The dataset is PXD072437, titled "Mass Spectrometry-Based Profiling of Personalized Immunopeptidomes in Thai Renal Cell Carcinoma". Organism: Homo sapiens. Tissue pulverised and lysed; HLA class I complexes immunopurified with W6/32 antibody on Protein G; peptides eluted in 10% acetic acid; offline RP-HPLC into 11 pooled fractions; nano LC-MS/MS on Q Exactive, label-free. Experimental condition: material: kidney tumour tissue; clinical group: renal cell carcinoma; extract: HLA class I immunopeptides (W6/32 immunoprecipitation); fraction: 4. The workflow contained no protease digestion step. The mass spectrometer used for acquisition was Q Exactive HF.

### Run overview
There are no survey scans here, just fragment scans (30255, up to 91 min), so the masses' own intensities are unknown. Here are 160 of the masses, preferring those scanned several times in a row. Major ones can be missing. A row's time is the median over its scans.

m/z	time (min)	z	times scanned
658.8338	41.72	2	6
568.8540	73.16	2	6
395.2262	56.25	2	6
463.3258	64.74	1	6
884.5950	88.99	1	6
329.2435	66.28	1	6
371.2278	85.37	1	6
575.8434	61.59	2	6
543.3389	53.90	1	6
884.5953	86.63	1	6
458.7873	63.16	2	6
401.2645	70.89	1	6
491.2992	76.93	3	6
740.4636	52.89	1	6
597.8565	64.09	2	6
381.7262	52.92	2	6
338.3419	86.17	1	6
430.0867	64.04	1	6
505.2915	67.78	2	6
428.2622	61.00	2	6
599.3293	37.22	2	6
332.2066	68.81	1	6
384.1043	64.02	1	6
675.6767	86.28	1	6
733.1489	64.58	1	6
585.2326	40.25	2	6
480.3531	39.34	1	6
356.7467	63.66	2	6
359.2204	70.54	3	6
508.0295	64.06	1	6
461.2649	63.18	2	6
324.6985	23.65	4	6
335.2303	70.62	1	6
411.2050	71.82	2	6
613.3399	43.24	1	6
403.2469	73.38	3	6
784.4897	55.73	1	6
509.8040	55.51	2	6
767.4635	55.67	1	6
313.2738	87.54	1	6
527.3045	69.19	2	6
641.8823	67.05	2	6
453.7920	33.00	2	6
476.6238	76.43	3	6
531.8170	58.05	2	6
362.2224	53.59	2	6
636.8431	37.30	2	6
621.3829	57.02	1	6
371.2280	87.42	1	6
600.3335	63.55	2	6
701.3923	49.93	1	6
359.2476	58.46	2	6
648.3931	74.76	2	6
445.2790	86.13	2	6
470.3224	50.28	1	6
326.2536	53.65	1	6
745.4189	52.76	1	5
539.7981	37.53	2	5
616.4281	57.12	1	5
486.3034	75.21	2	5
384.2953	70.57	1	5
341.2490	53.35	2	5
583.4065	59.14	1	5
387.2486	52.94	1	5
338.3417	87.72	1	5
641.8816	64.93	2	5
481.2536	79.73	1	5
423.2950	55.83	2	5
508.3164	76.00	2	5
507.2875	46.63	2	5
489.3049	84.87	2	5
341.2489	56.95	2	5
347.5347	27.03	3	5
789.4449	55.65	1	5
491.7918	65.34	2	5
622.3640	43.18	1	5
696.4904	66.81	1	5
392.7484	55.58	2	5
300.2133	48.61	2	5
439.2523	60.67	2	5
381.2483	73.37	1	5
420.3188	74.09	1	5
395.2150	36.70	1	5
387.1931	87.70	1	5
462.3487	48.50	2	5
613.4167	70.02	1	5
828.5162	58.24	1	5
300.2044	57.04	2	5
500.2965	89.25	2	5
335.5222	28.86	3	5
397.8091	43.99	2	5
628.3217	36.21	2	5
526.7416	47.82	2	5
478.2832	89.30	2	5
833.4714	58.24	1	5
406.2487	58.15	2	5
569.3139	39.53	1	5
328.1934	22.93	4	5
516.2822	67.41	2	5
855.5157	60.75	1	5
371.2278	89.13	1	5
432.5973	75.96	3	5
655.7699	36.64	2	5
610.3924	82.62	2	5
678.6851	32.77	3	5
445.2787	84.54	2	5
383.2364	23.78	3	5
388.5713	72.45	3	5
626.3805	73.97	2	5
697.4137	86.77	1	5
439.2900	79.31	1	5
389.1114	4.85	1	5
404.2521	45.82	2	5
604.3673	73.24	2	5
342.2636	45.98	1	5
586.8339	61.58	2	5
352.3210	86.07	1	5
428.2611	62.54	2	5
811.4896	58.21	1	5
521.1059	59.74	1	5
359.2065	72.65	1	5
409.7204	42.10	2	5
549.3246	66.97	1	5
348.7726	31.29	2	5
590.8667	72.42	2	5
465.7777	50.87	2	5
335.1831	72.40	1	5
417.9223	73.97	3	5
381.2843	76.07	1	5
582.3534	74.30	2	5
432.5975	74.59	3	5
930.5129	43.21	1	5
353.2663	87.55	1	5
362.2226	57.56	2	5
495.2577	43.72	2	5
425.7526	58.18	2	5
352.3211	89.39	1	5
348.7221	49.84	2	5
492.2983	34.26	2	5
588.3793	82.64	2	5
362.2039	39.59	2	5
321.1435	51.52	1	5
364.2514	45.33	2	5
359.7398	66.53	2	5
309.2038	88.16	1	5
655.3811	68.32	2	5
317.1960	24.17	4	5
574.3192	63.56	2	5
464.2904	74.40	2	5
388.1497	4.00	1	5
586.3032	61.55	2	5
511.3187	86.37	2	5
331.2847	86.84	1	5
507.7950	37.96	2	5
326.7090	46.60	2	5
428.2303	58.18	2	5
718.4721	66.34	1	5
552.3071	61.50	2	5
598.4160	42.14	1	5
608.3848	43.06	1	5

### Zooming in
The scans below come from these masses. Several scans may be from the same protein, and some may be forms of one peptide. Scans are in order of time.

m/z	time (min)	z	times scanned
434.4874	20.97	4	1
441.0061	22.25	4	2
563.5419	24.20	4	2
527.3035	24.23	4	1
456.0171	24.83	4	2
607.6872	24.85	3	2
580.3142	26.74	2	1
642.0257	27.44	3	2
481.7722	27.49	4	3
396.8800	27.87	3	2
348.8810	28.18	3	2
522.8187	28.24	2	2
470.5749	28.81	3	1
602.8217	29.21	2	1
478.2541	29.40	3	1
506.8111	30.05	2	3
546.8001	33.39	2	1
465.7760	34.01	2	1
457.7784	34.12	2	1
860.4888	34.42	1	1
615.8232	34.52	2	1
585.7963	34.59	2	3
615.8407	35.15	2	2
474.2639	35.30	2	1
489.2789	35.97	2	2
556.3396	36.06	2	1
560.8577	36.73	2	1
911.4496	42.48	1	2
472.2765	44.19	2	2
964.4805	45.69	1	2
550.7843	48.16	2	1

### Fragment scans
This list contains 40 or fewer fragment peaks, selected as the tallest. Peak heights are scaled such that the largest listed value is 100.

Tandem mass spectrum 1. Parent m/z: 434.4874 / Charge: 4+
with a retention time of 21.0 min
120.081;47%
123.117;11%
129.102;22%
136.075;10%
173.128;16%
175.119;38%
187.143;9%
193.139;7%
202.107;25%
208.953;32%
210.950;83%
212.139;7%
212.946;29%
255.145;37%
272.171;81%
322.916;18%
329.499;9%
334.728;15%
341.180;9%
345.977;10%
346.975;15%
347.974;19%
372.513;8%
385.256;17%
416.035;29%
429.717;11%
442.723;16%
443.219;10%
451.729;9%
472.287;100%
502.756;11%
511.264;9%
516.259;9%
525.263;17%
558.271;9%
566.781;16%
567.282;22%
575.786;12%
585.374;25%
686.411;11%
Annotated peaks: 472.287 -> y4 | 272.171 -> y2 | 120.081 -> F immonium | 175.119 -> y1 | 255.145 -> y2-NH3 | 585.374 -> y5 | 567.282 -> b9-H2O++ M+1 | 525.263 -> b8++ | 385.256 -> y3 | 566.781 -> b9-H2O++ | 442.723 -> b7-H2O++ | 575.786 -> b9++ | 686.411 -> y6 | 443.219 -> b7-NH3++ | 136.075 -> Y immonium | 451.729 -> b7++ | 516.259 -> b8-H2O++
What it could be:
1. KDTYRHTFTLSLPR (prob. 99%)

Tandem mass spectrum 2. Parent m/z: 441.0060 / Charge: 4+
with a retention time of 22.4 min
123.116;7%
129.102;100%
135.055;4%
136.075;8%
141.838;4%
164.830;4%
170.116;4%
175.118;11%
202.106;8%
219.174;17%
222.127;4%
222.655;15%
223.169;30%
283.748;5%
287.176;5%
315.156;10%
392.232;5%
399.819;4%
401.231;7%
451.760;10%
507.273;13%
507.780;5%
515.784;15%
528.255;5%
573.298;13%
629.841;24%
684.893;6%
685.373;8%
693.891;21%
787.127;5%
Annotated peaks: 629.841 -> y10++ | 693.891 -> y11++ | 515.784 -> y8++ | 222.655 -> y3++ | 573.298 -> y9++ | 507.273 -> y8-NH3++ | 175.118 -> y1 | 451.760 -> y7++ | 401.231 -> y6++ | 392.232 -> y6-H2O++ | 287.176 -> y4++
What it could be:
1. FKVKIDQTVEELRR (prob. 99%)

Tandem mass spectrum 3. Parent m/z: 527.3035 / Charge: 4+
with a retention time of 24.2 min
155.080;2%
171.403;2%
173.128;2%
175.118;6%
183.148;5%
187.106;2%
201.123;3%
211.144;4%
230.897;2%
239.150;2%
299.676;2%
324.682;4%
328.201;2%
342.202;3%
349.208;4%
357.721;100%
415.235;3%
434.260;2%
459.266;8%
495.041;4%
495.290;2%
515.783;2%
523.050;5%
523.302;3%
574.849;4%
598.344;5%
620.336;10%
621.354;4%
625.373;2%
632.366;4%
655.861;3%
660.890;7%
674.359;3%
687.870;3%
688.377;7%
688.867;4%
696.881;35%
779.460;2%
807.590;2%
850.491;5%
Annotated peaks: 357.721 -> y6++ | 696.881 -> b12++ | 620.336 -> y11++ | 459.266 -> y4 | 175.118 -> y1 | 598.344 -> y5-NH3 | 183.148 -> int PL-CO | 850.491 -> b7-NH3 | 523.050 -> prec-NH3++++ | 495.041 -> y17++++ | 349.208 -> y6-NH3++ | 574.849 -> b10++ | 211.144 -> int PL | 415.235 -> y7++ | 523.302 -> prec-NH3++++ M+1 | 655.861 -> y12++ | 687.870 -> b12-H2O++ | 342.202 -> b5++ | 299.676 -> y5-NH3++ | 495.290 -> y17++++ M+1 | 434.260 -> b7++
What it could be:
1. ELRQRLAPLAEDVRGNLR (prob. 90%)

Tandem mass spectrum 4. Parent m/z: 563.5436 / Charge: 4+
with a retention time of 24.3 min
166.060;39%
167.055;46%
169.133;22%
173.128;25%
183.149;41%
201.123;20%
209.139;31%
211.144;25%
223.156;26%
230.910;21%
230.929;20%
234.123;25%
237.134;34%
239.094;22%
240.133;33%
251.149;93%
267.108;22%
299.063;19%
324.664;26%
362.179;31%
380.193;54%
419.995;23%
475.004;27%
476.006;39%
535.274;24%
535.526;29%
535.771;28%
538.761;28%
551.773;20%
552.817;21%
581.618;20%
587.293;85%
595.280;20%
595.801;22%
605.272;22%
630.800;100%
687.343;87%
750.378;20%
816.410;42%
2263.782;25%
Annotated peaks: 630.800 -> y11++ | 251.149 -> b2 | 687.343 -> y12++ | 587.293 -> y10++ | 380.193 -> b3 | 183.149 -> int PL-CO | 362.179 -> b3-H2O | 538.761 -> y9++ | 324.664 -> y5++ | 223.156 -> a2 | 173.128 -> int LS-CO | 211.144 -> int PL | 535.274 -> b14+++ | 267.108 -> int HE | 750.378 -> b6 | 201.123 -> int LS
What it could be:
1. LHELQEKLSPLGEEMRDRA (prob. 90%)

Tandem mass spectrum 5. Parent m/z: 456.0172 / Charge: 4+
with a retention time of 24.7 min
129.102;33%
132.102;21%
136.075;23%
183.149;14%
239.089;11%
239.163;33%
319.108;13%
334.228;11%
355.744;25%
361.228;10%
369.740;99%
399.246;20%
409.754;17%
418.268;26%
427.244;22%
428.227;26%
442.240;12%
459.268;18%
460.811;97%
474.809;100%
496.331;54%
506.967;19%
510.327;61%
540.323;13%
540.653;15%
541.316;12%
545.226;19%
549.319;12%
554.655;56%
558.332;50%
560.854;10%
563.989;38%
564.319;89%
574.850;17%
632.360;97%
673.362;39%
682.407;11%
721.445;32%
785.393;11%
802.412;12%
Annotated peaks: 474.809 -> b8++ | 369.740 -> b6++ | 632.360 -> b11++ | 510.327 -> b9++ | 558.332 -> y5 | 673.362 -> y6 | 563.989 -> b15+++ | 721.445 -> b6-NH3 | 418.268 -> b7++ | 428.227 -> int DVRG | 427.244 -> int VRGN | 132.102 -> y1 | 506.967 -> b13+++ | 459.268 -> y4 | 574.850 -> b10++ | 409.754 -> b7-NH3++ | 802.412 -> y7 | 442.240 -> y4-NH3 | 541.316 -> y5-NH3 | 361.228 -> b6-NH3++
What it could be:
1. LRQRLAPLAEDVRGNL (prob. 99%)

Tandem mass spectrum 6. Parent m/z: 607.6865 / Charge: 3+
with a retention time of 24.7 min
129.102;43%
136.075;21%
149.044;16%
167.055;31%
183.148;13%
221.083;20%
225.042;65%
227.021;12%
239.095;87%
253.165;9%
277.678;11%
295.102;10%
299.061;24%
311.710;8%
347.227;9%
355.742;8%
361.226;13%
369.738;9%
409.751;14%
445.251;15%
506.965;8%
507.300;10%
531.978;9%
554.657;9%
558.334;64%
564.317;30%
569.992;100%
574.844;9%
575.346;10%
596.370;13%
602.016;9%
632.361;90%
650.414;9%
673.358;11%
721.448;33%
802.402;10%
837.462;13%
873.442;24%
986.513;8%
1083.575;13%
The same neutral mass as scan 5, at another charge and at about the same time. The peaks in common include scan 5's b6++, b10++, b11++, y5, y6 and y7.
Annotated peaks: 569.992 -> y15+++ | 632.361 -> b11++ | 558.334 -> y5 | 721.448 -> b6-NH3 | 873.442 -> y8 | 409.751 -> b7-NH3++ | 1083.575 -> y10 | 361.226 -> b6-NH3++ | 277.678 -> b4++ | 673.358 -> y6 | 802.402 -> y7 | 575.346 -> b10++ M+1 | 574.844 -> b10++ | 253.165 -> b2-NH3 | 369.738 -> b6++ | 986.513 -> y9
What it could be:
1. LRQRLAPLAEDVRGNL (prob. 90%)

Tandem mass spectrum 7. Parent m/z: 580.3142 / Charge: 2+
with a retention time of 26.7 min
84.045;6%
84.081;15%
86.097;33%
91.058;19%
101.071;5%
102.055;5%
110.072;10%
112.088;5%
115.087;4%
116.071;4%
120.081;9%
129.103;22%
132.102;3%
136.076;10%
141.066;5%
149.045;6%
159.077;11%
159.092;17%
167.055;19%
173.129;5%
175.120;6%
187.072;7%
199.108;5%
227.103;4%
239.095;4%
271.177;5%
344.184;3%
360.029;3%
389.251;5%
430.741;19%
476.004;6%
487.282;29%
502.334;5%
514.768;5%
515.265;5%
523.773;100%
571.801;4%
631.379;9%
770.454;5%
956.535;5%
Annotated peaks: 86.097 -> L/I immonium | 487.282 -> y7++ | 159.092 -> W immonium | 159.077 -> a2 | 631.379 -> y5 | 187.072 -> b2 | 84.045 -> E-H2O immonium | 956.535 -> y7-NH3 | 112.088 -> R-NH3 immonium | 515.265 -> b8++ M+1 | 770.454 -> y6-NH3 | 102.055 -> E immonium | 502.334 -> y4 | 514.768 -> b8++ | 389.251 -> y3 | 271.177 -> y2-NH3 | 571.801 -> prec-NH3++ | 132.102 -> y1 | 344.184 -> int ELT
What it could be:
1. GEWRELTRL (prob. 99%)

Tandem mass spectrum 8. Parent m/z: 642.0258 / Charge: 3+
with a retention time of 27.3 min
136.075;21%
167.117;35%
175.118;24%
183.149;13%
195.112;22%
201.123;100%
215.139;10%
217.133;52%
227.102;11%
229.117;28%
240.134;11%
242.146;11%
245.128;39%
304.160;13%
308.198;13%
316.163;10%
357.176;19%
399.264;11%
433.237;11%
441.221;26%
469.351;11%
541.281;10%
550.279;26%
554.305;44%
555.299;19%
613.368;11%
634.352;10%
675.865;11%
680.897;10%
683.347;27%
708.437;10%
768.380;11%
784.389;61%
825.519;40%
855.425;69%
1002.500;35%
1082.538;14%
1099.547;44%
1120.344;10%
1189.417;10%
Annotated peaks: 201.123 -> a2 | 855.425 -> y7 | 784.389 -> y6 | 217.133 -> int PF-CO | 1099.547 -> y9 | 554.305 -> y4 | 825.519 -> b7 | 245.128 -> int PF | 1002.500 -> y8 | 229.117 -> b2 | 683.347 -> y5 | 441.221 -> y3 | 550.279 -> y9++ | 175.118 -> y1 | 357.176 -> b3 | 1082.538 -> y9-NH3 | 304.160 -> y2 | 469.351 -> int KKLV | 613.368 -> b5 | 316.163 -> int PFA | 541.281 -> y9-H2O++ | 708.437 -> b6-H2O
What it could be:
1. DLQKKLVPFATELHER (prob. 99%)

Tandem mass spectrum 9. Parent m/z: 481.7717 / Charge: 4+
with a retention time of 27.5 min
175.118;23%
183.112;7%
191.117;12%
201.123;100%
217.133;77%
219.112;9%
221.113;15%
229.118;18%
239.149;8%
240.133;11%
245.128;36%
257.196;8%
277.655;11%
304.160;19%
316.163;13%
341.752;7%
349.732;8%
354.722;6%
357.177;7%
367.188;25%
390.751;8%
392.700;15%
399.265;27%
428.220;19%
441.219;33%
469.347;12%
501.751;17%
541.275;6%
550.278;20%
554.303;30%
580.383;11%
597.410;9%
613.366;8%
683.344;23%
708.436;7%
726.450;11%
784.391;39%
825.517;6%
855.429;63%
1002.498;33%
Same neutral mass as scan 8, at another charge and at about the same time. Shared peaks include scan 8's y2, y3, y4, y5, y6, y7, y8 and y9++.
Annotated peaks: 201.123 -> a2 | 217.133 -> int PF-CO | 855.429 -> y7 | 784.391 -> y6 | 245.128 -> int PF | 441.219 -> y3 | 1002.498 -> y8 | 554.303 -> y4 | 367.188 -> y9+++ | 683.344 -> y5 | 175.118 -> y1 | 550.278 -> y9++ | 304.160 -> y2 | 428.220 -> y7++ | 229.118 -> b2 | 501.751 -> y8++ | 392.700 -> y6++ | 221.113 -> y3++ | 316.163 -> int PFA | 191.117 -> int FA-CO | 469.347 -> int KKLV | 277.655 -> y4++ | 726.450 -> b6 | 219.112 -> int FA | 257.196 -> int KK | 613.366 -> b5 | 357.177 -> b3 | 708.436 -> b6-H2O | 825.517 -> b7 | 354.722 -> b6-H2O++ | 541.275 -> y9-H2O++
What it could be:
1. DLQKKLVPFATELHER (prob. 99%)

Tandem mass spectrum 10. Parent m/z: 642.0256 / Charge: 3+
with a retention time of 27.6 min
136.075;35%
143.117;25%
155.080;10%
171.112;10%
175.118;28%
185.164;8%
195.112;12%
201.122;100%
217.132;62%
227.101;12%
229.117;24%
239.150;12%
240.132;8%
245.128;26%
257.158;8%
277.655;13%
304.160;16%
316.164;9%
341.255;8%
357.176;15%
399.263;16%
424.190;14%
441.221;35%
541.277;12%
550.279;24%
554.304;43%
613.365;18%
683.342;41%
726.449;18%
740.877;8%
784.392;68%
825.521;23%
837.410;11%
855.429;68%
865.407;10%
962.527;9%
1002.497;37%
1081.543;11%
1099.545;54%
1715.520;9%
The same precursor as scan 8 and at about the same time. Shared peaks include scan 8's y3, y4, y5, y6, y7, y8, y9 and y9++.
Annotated peaks: 201.122 -> a2 | 784.392 -> y6 | 855.429 -> y7 | 217.132 -> int PF-CO | 1099.545 -> y9 | 554.304 -> y4 | 683.342 -> y5 | 1002.497 -> y8 | 441.221 -> y3 | 175.118 -> y1 | 245.128 -> int PF | 550.279 -> y9++ | 229.117 -> b2 | 825.521 -> b7 | 726.449 -> b6 | 613.365 -> b5 | 304.160 -> y2 | 357.176 -> b3 | 424.190 -> y3-NH3 | 277.655 -> y4++ | 541.277 -> y9-H2O++ | 1081.543 -> y9-H2O | 837.410 -> y7-H2O | 962.527 -> prec++ | 316.164 -> int PFA | 257.158 -> int QK | 341.255 -> int KLV
What it could be:
1. DLQKKLVPFATELHER (prob. 99%)

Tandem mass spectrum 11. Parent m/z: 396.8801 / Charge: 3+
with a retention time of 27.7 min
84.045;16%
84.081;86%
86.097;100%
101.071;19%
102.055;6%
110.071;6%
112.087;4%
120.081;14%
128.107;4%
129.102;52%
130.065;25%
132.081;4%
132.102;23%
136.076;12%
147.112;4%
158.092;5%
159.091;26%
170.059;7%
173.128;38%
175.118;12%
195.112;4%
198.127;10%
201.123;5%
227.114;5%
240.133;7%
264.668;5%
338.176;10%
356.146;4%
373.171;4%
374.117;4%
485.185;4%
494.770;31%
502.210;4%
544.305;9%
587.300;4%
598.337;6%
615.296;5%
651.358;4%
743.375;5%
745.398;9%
Annotated peaks: 86.097 -> L/I immonium | 84.081 -> K-NH3 immonium | 159.091 -> W immonium | 132.102 -> y1 | 101.071 -> Q immonium | 84.045 -> E-H2O immonium | 240.133 -> b2-H2O | 102.055 -> E immonium | 615.296 -> b5 | 485.185 -> b4-NH3 | 587.300 -> a5 | 374.117 -> int EDE | 502.210 -> b4 | 356.146 -> b3-NH3 | 373.171 -> b3
What it could be:
1. KEDEIKQWL (prob. 99%)

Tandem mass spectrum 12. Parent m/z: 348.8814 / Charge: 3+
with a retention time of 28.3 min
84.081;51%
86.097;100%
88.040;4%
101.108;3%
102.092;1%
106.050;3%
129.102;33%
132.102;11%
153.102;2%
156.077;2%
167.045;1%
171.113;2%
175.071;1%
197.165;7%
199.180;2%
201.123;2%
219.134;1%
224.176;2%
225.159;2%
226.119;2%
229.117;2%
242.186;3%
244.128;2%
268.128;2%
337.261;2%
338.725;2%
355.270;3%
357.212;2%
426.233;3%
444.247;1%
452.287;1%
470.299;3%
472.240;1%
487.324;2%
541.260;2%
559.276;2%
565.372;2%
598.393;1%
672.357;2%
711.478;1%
Annotated peaks: 86.097 -> L/I immonium | 84.081 -> K-NH3 immonium | 132.102 -> y1 | 88.040 -> D immonium | 101.108 -> a1 | 355.270 -> b3 | 242.186 -> b2 | 470.299 -> b4 | 244.128 -> int DK | 357.212 -> int IDK | 224.176 -> b2-H2O | 225.159 -> b2-NH3 | 229.117 -> int ID | 672.357 -> y6-H2O | 337.261 -> b3-H2O | 201.123 -> y2-H2O | 711.478 -> b6 | 452.287 -> b4-H2O | 219.134 -> y2 | 444.247 -> int KLDS | 598.393 -> b5 | 472.240 -> int DKLD
What it could be:
1. KLIDKLDSL (prob. 99%)

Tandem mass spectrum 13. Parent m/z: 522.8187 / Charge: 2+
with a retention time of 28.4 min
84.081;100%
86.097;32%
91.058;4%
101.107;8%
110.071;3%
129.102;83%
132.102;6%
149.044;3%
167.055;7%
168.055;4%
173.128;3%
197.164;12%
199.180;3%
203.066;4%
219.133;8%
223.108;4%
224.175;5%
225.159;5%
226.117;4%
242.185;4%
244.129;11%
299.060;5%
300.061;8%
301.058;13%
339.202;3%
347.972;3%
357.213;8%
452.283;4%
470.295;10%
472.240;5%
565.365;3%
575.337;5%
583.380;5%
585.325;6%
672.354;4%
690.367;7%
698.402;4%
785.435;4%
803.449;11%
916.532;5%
The same neutral mass as scan 12, in a different charge state and at about the same time. Shared peaks include scan 12's b2, b4, y1 and y2.
Annotated peaks: 84.081 -> K-NH3 immonium | 86.097 -> L/I immonium | 803.449 -> y7 | 470.295 -> b4 | 101.107 -> a1 | 219.133 -> y2 | 357.213 -> int IDK | 690.367 -> y6 | 132.102 -> y1 | 225.159 -> b2-NH3 | 575.337 -> y5 | 224.175 -> b2-H2O | 916.532 -> y8 | 472.240 -> int DKLD | 242.185 -> b2 | 452.283 -> b4-H2O | 672.354 -> y6-H2O | 785.435 -> y7-H2O
What it could be:
1. KLIDKLDSL (prob. 98%)

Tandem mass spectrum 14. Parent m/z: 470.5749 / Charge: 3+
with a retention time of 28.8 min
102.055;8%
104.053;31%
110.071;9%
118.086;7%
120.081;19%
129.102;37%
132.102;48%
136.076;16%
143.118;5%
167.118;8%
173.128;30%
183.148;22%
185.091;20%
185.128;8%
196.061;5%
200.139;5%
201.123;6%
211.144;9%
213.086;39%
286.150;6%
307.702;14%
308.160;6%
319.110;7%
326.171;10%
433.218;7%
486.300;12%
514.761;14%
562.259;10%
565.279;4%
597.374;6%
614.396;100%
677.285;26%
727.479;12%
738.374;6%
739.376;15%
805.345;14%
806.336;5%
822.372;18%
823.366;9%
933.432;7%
Annotated peaks: 132.102 -> y1 | 104.053 -> M immonium | 677.285 -> b5 | 120.081 -> F immonium | 805.345 -> b6 | 514.761 -> b8-H2O++ | 562.259 -> b4 | 102.055 -> E immonium | 933.432 -> b7 | 433.218 -> b3 | 286.150 -> b2 | 565.279 -> b9-H2O++
What it could be:
1. REFEDQKLTML (prob. 99%)

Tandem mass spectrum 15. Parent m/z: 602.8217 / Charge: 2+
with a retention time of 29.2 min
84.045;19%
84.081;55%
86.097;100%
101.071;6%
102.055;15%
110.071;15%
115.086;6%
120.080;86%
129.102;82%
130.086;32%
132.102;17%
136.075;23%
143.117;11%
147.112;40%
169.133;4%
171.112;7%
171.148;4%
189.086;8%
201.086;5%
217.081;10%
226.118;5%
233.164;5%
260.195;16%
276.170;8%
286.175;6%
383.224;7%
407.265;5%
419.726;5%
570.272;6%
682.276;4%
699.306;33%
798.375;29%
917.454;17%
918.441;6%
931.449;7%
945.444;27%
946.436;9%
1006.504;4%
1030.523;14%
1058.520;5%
Annotated peaks: 86.097 -> L/I immonium | 120.080 -> F immonium | 129.102 -> y1-H2O | 84.081 -> K-NH3 immonium | 147.112 -> y1 | 699.306 -> b5 | 130.086 -> y1-NH3 | 798.375 -> b6 | 945.444 -> b7 | 136.075 -> Y immonium | 84.045 -> E-H2O immonium | 260.195 -> y2 | 102.055 -> E immonium | 1030.523 -> y8-H2O | 570.272 -> b4 | 407.265 -> y3 | 1058.520 -> b8 | 682.276 -> b5-NH3
What it could be:
1. RSYYEVFLK (prob. 99%)

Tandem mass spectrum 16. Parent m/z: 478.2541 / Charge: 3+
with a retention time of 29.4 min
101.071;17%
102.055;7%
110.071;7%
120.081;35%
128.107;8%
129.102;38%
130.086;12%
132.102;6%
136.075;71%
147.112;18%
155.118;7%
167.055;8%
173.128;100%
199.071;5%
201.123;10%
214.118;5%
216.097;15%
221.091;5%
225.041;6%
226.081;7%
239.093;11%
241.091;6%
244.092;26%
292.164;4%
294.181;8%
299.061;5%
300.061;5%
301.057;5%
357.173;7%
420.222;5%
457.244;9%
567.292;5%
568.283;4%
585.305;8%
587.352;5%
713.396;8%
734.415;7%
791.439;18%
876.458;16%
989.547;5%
Annotated peaks: 173.128 -> a2 | 136.075 -> Y immonium | 129.102 -> y1-H2O | 120.081 -> F immonium | 244.092 -> int NE | 147.112 -> y1 | 101.071 -> Q immonium | 876.458 -> y6 | 216.097 -> int NE-CO | 130.086 -> y1-NH3 | 201.123 -> b2 | 457.244 -> y3 | 713.396 -> y5 | 585.305 -> y4 | 294.181 -> y2 | 357.173 -> int NEI | 102.055 -> E immonium | 226.081 -> int NE-H2O | 567.292 -> y4-H2O | 989.547 -> y7 | 214.118 -> int VN | 420.222 -> int YKQ | 292.164 -> int YK
What it could be:
1. TVNEIYKQYFK (prob. 99%)

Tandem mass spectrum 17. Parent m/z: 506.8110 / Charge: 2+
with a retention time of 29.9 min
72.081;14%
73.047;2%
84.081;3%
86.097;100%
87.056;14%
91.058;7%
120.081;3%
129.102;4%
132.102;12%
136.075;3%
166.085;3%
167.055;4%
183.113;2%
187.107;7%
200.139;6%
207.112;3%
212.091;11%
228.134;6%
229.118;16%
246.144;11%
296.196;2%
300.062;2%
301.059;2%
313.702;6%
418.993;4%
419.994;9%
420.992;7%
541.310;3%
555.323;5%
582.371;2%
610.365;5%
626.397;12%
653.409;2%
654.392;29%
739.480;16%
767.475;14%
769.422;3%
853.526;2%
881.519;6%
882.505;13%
Annotated peaks: 86.097 -> L/I immonium | 654.392 -> b6 | 229.118 -> y2-NH3 | 739.480 -> a7 | 767.475 -> b7 | 72.081 -> V immonium | 87.056 -> N immonium | 882.505 -> y8-NH3 | 626.397 -> a6 | 132.102 -> y1 | 246.144 -> y2 | 228.134 -> y2-H2O | 881.519 -> b8 | 555.323 -> b5 | 541.310 -> int PRSTV | 853.526 -> a8
What it could be:
1. LPRSTVINI (prob. 99%)

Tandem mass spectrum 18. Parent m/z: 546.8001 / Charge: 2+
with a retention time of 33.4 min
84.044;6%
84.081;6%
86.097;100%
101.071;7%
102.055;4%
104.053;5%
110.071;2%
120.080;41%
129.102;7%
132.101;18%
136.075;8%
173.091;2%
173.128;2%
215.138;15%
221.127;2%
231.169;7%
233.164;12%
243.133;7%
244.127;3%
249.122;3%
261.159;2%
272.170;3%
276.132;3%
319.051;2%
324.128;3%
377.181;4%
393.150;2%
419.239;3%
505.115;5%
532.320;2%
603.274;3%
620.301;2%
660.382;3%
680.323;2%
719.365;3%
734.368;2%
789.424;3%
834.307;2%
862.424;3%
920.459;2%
Annotated peaks: 86.097 -> L/I immonium | 120.080 -> F immonium | 132.101 -> y1 | 215.138 -> a2 | 243.133 -> b2 | 101.071 -> Q immonium | 231.169 -> y2 | 84.044 -> E-H2O immonium | 84.081 -> K-NH3 immonium | 102.055 -> E immonium | 377.181 -> int TFQ | 244.127 -> int DK | 862.424 -> b7 | 249.122 -> int TF | 276.132 -> int FQ | 221.127 -> int TF-CO | 734.368 -> b6
What it could be:
1. IEDKTFQVL (prob. 95%)

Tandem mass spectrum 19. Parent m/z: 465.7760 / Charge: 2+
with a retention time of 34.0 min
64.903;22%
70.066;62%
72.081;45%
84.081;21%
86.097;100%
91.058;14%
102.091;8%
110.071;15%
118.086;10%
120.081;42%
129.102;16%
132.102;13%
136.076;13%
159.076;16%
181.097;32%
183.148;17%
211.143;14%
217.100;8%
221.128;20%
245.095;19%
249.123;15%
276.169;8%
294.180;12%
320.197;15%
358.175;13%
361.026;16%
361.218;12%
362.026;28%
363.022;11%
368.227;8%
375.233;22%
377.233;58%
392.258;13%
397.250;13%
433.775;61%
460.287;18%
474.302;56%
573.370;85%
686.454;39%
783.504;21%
Annotated peaks: 86.097 -> L/I immonium | 573.370 -> y5 | 70.066 -> P immonium | 433.775 -> prec-CH4SO++ | 474.302 -> y4 | 72.081 -> V immonium | 686.454 -> y6 | 181.097 -> b2-CH4SO | 375.233 -> y3 | 783.504 -> y7 | 245.095 -> b2 | 183.148 -> int PL-CO | 211.143 -> int PL | 358.175 -> b3 | 392.258 -> y7++ | 132.102 -> y1 | 294.180 -> b3-CH4SO | 217.100 -> a2
What it could be:
1. M[Oxidation]PLVVSRI (prob. 99%)

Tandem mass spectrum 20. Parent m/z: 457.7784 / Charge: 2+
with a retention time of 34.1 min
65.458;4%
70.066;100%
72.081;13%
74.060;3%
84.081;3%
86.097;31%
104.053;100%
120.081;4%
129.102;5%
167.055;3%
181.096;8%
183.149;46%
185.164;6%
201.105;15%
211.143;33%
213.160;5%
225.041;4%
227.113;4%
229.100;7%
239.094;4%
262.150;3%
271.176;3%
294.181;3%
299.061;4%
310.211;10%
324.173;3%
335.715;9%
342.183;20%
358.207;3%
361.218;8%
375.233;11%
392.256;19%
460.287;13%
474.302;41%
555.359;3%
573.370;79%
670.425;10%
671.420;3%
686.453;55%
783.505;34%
Against scan 19, the neutral mass is about 16.00 Da lighter. Shared peaks include that scan's y3, y4, y5, y6, y7 and y7++. Shifted by that mass: that scan's b2 to 229.100, b3 to 342.183.
Annotated peaks: 70.066 -> P immonium | 104.053 -> M immonium | 573.370 -> y5 | 686.453 -> y6 | 183.149 -> int PL-CO | 474.302 -> y4 | 783.505 -> y7 | 211.143 -> int PL | 86.097 -> L/I immonium | 342.183 -> b3 | 392.256 -> y7++ | 201.105 -> a2 | 72.081 -> V immonium | 375.233 -> y3 | 310.211 -> int PLV | 229.100 -> b2 | 185.164 -> int LV-CO | 213.160 -> int LV | 358.207 -> y3-NH3 | 324.173 -> b3-H2O | 555.359 -> y5-H2O | 271.176 -> y2-NH3
What it could be:
1. MPLVVSRI (prob. 99%)

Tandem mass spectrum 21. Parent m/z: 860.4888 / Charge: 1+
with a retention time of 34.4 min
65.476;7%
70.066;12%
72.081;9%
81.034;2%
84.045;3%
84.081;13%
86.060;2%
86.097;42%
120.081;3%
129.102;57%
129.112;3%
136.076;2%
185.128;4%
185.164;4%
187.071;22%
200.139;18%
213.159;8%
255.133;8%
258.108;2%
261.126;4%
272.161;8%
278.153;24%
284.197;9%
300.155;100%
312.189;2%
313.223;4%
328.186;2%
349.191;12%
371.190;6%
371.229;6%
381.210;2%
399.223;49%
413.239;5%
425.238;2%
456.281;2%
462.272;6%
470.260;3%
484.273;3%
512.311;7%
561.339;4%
Annotated peaks: 300.155 -> b3 | 399.223 -> b4 | 86.097 -> L/I immonium | 278.153 -> y2 | 187.071 -> b2 | 200.139 -> int AK | 84.081 -> K-NH3 immonium | 349.191 -> y3 | 72.081 -> V immonium | 284.197 -> int ALV | 272.161 -> a3 | 213.159 -> int LV | 512.311 -> b5 | 462.272 -> y4 | 371.229 -> a4 | 185.164 -> int LV-CO | 313.223 -> int LAK | 185.128 -> int AL | 561.339 -> y5 | 381.210 -> b4-H2O
What it could be:
1. DALVLAKM (prob. 99%)

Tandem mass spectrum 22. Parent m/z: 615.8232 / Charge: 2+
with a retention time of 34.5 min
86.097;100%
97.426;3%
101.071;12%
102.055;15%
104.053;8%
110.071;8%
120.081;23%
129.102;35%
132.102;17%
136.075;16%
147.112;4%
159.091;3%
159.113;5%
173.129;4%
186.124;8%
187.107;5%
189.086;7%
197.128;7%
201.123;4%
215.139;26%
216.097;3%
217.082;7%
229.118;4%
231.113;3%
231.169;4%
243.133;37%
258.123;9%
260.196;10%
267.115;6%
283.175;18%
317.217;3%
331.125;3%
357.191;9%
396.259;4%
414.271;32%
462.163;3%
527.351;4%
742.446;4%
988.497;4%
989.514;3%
Annotated peaks: 86.097 -> L/I immonium | 243.133 -> b2 | 414.271 -> y4 | 215.139 -> a2 | 283.175 -> int PGK | 132.102 -> y1 | 102.055 -> E immonium | 101.071 -> Q immonium | 260.196 -> y2 | 104.053 -> M immonium | 186.124 -> int GK | 527.351 -> y5 | 988.497 -> y9 | 396.259 -> y4-H2O | 742.446 -> y7 | 216.097 -> int SQ | 462.163 -> int MDSQ | 331.125 -> int DSQ | 317.217 -> y3
What it could be:
1. IEMDSQLPGKL (prob. 99%)

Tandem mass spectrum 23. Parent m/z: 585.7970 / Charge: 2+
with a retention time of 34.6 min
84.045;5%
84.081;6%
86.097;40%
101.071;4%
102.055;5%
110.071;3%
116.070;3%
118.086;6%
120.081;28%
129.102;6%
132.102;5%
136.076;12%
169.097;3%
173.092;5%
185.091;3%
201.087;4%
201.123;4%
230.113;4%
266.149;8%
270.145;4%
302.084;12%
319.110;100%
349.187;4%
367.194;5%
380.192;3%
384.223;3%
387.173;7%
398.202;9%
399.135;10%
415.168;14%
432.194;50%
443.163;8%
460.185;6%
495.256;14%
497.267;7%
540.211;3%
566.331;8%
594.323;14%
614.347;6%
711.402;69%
Annotated peaks: no assignments
What it could be: no reliable match

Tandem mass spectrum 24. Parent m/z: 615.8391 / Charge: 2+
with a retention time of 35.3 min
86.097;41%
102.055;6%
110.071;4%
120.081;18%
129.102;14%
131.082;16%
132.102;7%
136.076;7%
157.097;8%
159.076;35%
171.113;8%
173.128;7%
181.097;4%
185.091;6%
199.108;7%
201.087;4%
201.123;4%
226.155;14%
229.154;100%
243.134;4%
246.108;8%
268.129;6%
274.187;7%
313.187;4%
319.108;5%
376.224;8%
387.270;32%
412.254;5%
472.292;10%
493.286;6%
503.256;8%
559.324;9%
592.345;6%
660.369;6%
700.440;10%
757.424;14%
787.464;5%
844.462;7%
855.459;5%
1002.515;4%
Annotated peaks: 229.154 -> y2 | 86.097 -> L/I immonium | 159.076 -> b2 | 120.081 -> F immonium | 131.082 -> a2 | 226.155 -> int PK | 472.292 -> int PKVF | 700.440 -> y6 | 157.097 -> int SP-CO | 246.108 -> b3 | 171.113 -> int PT-CO | 376.224 -> y3 | 132.102 -> y1 | 199.108 -> int PT | 185.091 -> int SP | 493.286 -> y9++ | 855.459 -> b9 | 787.464 -> y7 | 412.254 -> int SPKV | 181.097 -> int PT-H2O | 1002.515 -> b10 | 313.187 -> int SPK
What it could be:
1. SASPTSPKVFPL (prob. 99%)

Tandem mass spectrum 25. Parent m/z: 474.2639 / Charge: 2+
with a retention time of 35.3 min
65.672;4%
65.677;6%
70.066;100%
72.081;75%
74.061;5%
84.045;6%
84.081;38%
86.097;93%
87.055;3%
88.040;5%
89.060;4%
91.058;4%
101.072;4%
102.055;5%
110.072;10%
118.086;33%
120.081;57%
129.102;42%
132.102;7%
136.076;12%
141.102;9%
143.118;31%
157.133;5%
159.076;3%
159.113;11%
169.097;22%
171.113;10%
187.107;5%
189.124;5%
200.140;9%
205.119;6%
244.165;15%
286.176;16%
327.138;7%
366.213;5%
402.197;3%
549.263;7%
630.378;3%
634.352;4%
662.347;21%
Annotated peaks: 70.066 -> P immonium | 86.097 -> L/I immonium | 72.081 -> V immonium | 120.081 -> F immonium | 84.081 -> K-NH3 immonium | 118.086 -> y1 | 169.097 -> int PA | 662.347 -> b6 | 286.176 -> y3 | 171.113 -> y2-H2O | 200.140 -> b2 | 141.102 -> int PA-CO | 549.263 -> b5 | 189.124 -> y2 | 88.040 -> D immonium | 634.352 -> a6 | 402.197 -> b4 | 159.076 -> int AS
What it could be:
1. KASDFLPAV (prob. 99%)

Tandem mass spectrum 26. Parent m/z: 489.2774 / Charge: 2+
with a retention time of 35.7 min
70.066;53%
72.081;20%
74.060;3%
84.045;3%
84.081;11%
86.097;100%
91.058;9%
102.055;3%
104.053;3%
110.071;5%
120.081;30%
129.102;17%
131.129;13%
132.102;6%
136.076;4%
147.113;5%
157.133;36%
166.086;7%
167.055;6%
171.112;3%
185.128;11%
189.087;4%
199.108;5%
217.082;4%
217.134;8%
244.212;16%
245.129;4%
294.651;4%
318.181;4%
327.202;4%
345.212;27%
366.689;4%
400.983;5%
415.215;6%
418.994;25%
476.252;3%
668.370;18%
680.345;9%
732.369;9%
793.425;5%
Annotated peaks: 86.097 -> L/I immonium | 70.066 -> P immonium | 157.133 -> a2 | 120.081 -> F immonium | 345.212 -> y3 | 129.102 -> y1-H2O | 185.128 -> b2 | 84.081 -> K-NH3 immonium | 680.345 -> y6 | 147.113 -> y1 | 793.425 -> y7 | 199.108 -> int PT | 318.181 -> int IGF | 327.202 -> y3-H2O | 171.112 -> int IG | 476.252 -> y4 | 74.060 -> T immonium | 104.053 -> M immonium
What it could be:
1. AIIGFMPTK (prob. 99%)

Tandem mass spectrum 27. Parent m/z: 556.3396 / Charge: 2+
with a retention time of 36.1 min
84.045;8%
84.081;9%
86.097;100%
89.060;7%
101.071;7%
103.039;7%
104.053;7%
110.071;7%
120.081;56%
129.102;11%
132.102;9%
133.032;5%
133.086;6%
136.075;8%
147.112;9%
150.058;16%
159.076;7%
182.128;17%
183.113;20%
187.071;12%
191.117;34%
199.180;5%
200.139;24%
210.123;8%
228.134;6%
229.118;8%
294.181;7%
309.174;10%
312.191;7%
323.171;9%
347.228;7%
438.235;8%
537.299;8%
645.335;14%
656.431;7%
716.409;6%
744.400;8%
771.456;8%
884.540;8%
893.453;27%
Annotated peaks: 86.097 -> L/I immonium | 200.139 -> a2 | 129.102 -> y1-H2O | 147.112 -> y1 | 84.081 -> K-NH3 immonium | 771.456 -> y7 | 438.235 -> b4-H2O | 210.123 -> b2-H2O | 537.299 -> b5-H2O | 884.540 -> y8 | 84.045 -> Q-NH3 immonium | 656.431 -> y6 | 312.191 -> int PLT | 347.228 -> y3 | 294.181 -> int PLT-H2O | 101.071 -> a1 | 228.134 -> b2
What it could be:
1. QVLDVPLTVK (prob. 99%)

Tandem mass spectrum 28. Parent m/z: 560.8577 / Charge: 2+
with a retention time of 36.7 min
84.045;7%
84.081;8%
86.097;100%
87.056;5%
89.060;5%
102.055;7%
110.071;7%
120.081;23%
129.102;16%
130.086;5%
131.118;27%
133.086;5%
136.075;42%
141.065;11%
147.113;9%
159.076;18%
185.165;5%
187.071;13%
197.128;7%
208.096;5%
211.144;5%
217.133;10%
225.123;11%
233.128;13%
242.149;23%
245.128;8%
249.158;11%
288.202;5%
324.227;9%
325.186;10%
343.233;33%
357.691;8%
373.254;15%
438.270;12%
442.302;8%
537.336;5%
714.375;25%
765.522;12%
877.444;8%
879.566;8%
Annotated peaks: 86.097 -> L/I immonium | 343.233 -> y3 | 242.149 -> b2 | 129.102 -> y1-H2O | 765.522 -> y7 | 438.270 -> int NPLL | 225.123 -> b2-NH3 | 325.186 -> int NPL | 147.113 -> y1 | 324.227 -> int PLL | 442.302 -> y4 | 84.081 -> K-NH3 immonium | 879.566 -> y8 | 84.045 -> Q-NH3 immonium | 130.086 -> y1-NH3 | 87.056 -> N immonium
What it could be:
1. LQNPLLVPVK (prob. 99%)

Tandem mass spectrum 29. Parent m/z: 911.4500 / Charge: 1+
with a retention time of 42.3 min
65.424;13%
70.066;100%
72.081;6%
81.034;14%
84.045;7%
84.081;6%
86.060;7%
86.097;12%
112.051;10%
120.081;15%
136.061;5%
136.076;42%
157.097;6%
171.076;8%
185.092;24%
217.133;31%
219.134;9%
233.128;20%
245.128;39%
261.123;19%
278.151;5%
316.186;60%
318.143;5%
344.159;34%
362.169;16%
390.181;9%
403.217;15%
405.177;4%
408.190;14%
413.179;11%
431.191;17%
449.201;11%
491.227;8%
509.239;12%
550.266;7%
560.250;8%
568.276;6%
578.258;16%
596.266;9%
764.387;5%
Annotated peaks: 70.066 -> P immonium | 316.186 -> y3 | 136.076 -> Y immonium | 245.128 -> b2 | 344.159 -> int PYT-H2O | 217.133 -> a2 | 185.092 -> int SP | 233.128 -> int PY-CO | 261.123 -> int PY | 578.258 -> b5-H2O | 362.169 -> int PYT | 403.217 -> y4 | 120.081 -> F immonium | 408.190 -> b3 | 86.097 -> L/I immonium | 509.239 -> b4 | 449.201 -> int PYTS | 219.134 -> y2 | 596.266 -> b5 | 491.227 -> b4-H2O | 568.276 -> a5 | 157.097 -> int SP-CO | 764.387 -> y7
What it could be:
1. FPYTSPSL (prob. 99%)

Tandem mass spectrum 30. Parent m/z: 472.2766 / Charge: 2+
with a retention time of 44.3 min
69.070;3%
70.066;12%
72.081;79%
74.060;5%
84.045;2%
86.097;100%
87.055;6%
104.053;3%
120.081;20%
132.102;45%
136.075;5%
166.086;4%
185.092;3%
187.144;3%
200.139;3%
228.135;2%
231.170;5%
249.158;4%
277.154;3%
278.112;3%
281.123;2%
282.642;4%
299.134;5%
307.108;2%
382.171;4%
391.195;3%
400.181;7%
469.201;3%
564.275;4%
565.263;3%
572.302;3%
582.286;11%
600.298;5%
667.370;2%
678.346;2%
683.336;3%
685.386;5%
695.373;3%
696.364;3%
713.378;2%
Annotated peaks: 86.097 -> L/I immonium | 72.081 -> V immonium | 132.102 -> y1 | 400.181 -> b4 | 87.055 -> N immonium | 231.170 -> y2 | 74.060 -> T immonium | 685.386 -> a7 | 382.171 -> b4-H2O | 695.373 -> b7-H2O | 200.139 -> a2 | 228.135 -> b2 | 713.378 -> b7
What it could be:
1. LNDGITVVL (prob. 55%)
2. LPSNTSLVI (prob. 10%)
3. something unlisted (prob. 35%)

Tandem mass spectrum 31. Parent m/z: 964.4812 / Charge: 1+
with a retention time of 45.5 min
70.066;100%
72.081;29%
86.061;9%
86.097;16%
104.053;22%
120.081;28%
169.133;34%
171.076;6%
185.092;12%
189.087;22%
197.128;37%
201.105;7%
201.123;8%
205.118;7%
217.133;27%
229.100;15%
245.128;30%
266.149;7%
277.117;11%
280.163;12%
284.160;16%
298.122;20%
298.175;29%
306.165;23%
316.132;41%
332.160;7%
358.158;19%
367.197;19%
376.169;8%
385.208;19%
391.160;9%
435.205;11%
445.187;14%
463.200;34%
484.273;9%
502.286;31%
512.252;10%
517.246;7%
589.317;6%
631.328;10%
Annotated peaks: 70.066 -> P immonium | 316.132 -> int PMS | 197.128 -> int PV | 169.133 -> int PV-CO | 463.200 -> b4 | 502.286 -> y5 | 245.128 -> b2 | 72.081 -> V immonium | 298.175 -> int PVT | 120.081 -> F immonium | 217.133 -> a2 | 306.165 -> y3 | 104.053 -> M immonium | 189.087 -> int TS | 298.122 -> int PMS-H2O | 385.208 -> int SPVT | 284.160 -> int SPV | 229.100 -> int PM | 445.187 -> b4-H2O | 280.163 -> int PVT-H2O | 185.092 -> int SP | 435.205 -> a4 | 512.252 -> int PMSPV | 484.273 -> y5-H2O | 201.123 -> int VT | 376.169 -> b3 | 266.149 -> int SPV-H2O | 205.118 -> y2 | 201.105 -> int PM-CO | 171.076 -> int TS-H2O | 589.317 -> y6
What it could be:
1. FPMSPVTSV (prob. 99%)

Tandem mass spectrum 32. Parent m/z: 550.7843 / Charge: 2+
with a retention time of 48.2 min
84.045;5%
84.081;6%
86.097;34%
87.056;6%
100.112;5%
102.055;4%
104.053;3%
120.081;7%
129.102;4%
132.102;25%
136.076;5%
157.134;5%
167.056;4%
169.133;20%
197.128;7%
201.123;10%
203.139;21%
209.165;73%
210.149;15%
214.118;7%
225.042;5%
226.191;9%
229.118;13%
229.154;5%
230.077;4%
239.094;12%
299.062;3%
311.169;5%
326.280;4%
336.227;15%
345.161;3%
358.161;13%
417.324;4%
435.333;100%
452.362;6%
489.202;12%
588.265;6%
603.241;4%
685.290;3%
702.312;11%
Annotated peaks: 86.097 -> L/I immonium | 132.102 -> y1 | 203.139 -> y2 | 229.118 -> b2 | 358.161 -> b3 | 489.202 -> b4 | 702.312 -> b6 | 201.123 -> a2 | 87.056 -> N immonium | 588.265 -> b5 | 311.169 -> int VNP | 84.045 -> E-H2O immonium | 102.055 -> E immonium | 345.161 -> int MVN | 685.290 -> b6-NH3 | 104.053 -> M immonium
What it could be:
1. VEEMVNPVAL (prob. 99%)

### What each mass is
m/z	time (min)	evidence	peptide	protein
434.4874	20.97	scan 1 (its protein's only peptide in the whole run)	KDTYRHTFTLSLPR	CSF1R (rests on one peptide)
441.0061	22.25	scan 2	FKVKIDQTVEELRR	APOA4
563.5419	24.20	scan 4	LHELQEKLSPLGEEMRDRA	APOA1
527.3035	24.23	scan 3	ELRQRLAPLAEDVRGNLR	APOA4
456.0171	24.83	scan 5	LRQRLAPLAEDVRGNL	APOA4
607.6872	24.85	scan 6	LRQRLAPLAEDVRGNL	APOA4
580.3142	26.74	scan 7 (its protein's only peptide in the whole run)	GEWRELTRL	KBTBD11 (rests on one peptide)
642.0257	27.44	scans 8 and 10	DLQKKLVPFATELHER	APOA4
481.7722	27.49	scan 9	DLQKKLVPFATELHER	APOA4
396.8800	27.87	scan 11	KEDEIKQWL	CHD2
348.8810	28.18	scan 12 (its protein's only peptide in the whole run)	KLIDKLDSL	DOCK4 (rests on one peptide)
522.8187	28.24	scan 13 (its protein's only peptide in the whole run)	KLIDKLDSL	DOCK4 (rests on one peptide)
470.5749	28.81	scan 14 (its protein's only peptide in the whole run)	REFEDQKLTML	METTL6 (rests on one peptide)
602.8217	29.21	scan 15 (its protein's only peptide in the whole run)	RSYYEVFLK	CADPS2 (rests on one peptide)
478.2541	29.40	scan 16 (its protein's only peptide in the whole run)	TVNEIYKQYFK	RIDA (rests on one peptide)
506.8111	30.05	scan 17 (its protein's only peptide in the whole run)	LPRSTVINI	IFITM1 (rests on one peptide)
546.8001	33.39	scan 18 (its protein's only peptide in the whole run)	IEDKTFQVL	MCCC1 (rests on one peptide)
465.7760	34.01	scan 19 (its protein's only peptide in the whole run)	M[Oxidation]PLVVSRI	PTPN3 (rests on one peptide)
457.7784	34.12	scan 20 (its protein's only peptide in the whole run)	MPLVVSRI	PTPN3 (rests on one peptide)
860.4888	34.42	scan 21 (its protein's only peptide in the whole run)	DALVLAKM	NMT1 (rests on one peptide)
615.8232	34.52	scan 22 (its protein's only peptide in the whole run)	IEMDSQLPGKL	ANKFY1 (rests on one peptide)
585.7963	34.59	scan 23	unassigned	-
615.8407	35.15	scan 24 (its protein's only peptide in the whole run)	SASPTSPKVFPL	Immunoglobulin alpha-2 heavy chain (P0DOX2) (rests on one peptide)
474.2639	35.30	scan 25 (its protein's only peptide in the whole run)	KASDFLPAV	KATNB1 (rests on one peptide)
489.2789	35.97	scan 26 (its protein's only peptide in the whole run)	AIIGFMPTK	UBE2J1 (rests on one peptide)
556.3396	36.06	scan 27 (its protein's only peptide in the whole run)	QVLDVPLTVK	DUS3L (rests on one peptide)
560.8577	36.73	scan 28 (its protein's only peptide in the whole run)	LQNPLLVPVK	BOP1 (rests on one peptide)
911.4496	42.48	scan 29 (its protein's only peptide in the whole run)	FPYTSPSL	FANCC (rests on one peptide)
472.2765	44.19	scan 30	LNDGITVVL (uncertain)	-
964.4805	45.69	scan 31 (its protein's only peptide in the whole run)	FPMSPVTSV	LILRB4 (rests on one peptide)
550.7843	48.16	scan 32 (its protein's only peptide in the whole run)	VEEMVNPVAL	PLCG1 (rests on one peptide)

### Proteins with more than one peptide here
- Scans 2, 3, 5, 6, 8, 9 and 10: 4 peptides of Apolipoprotein A-IV (APOA4, P06727). These scans cover residues 75-90, 208-221 and 262-279 of its 396 residues.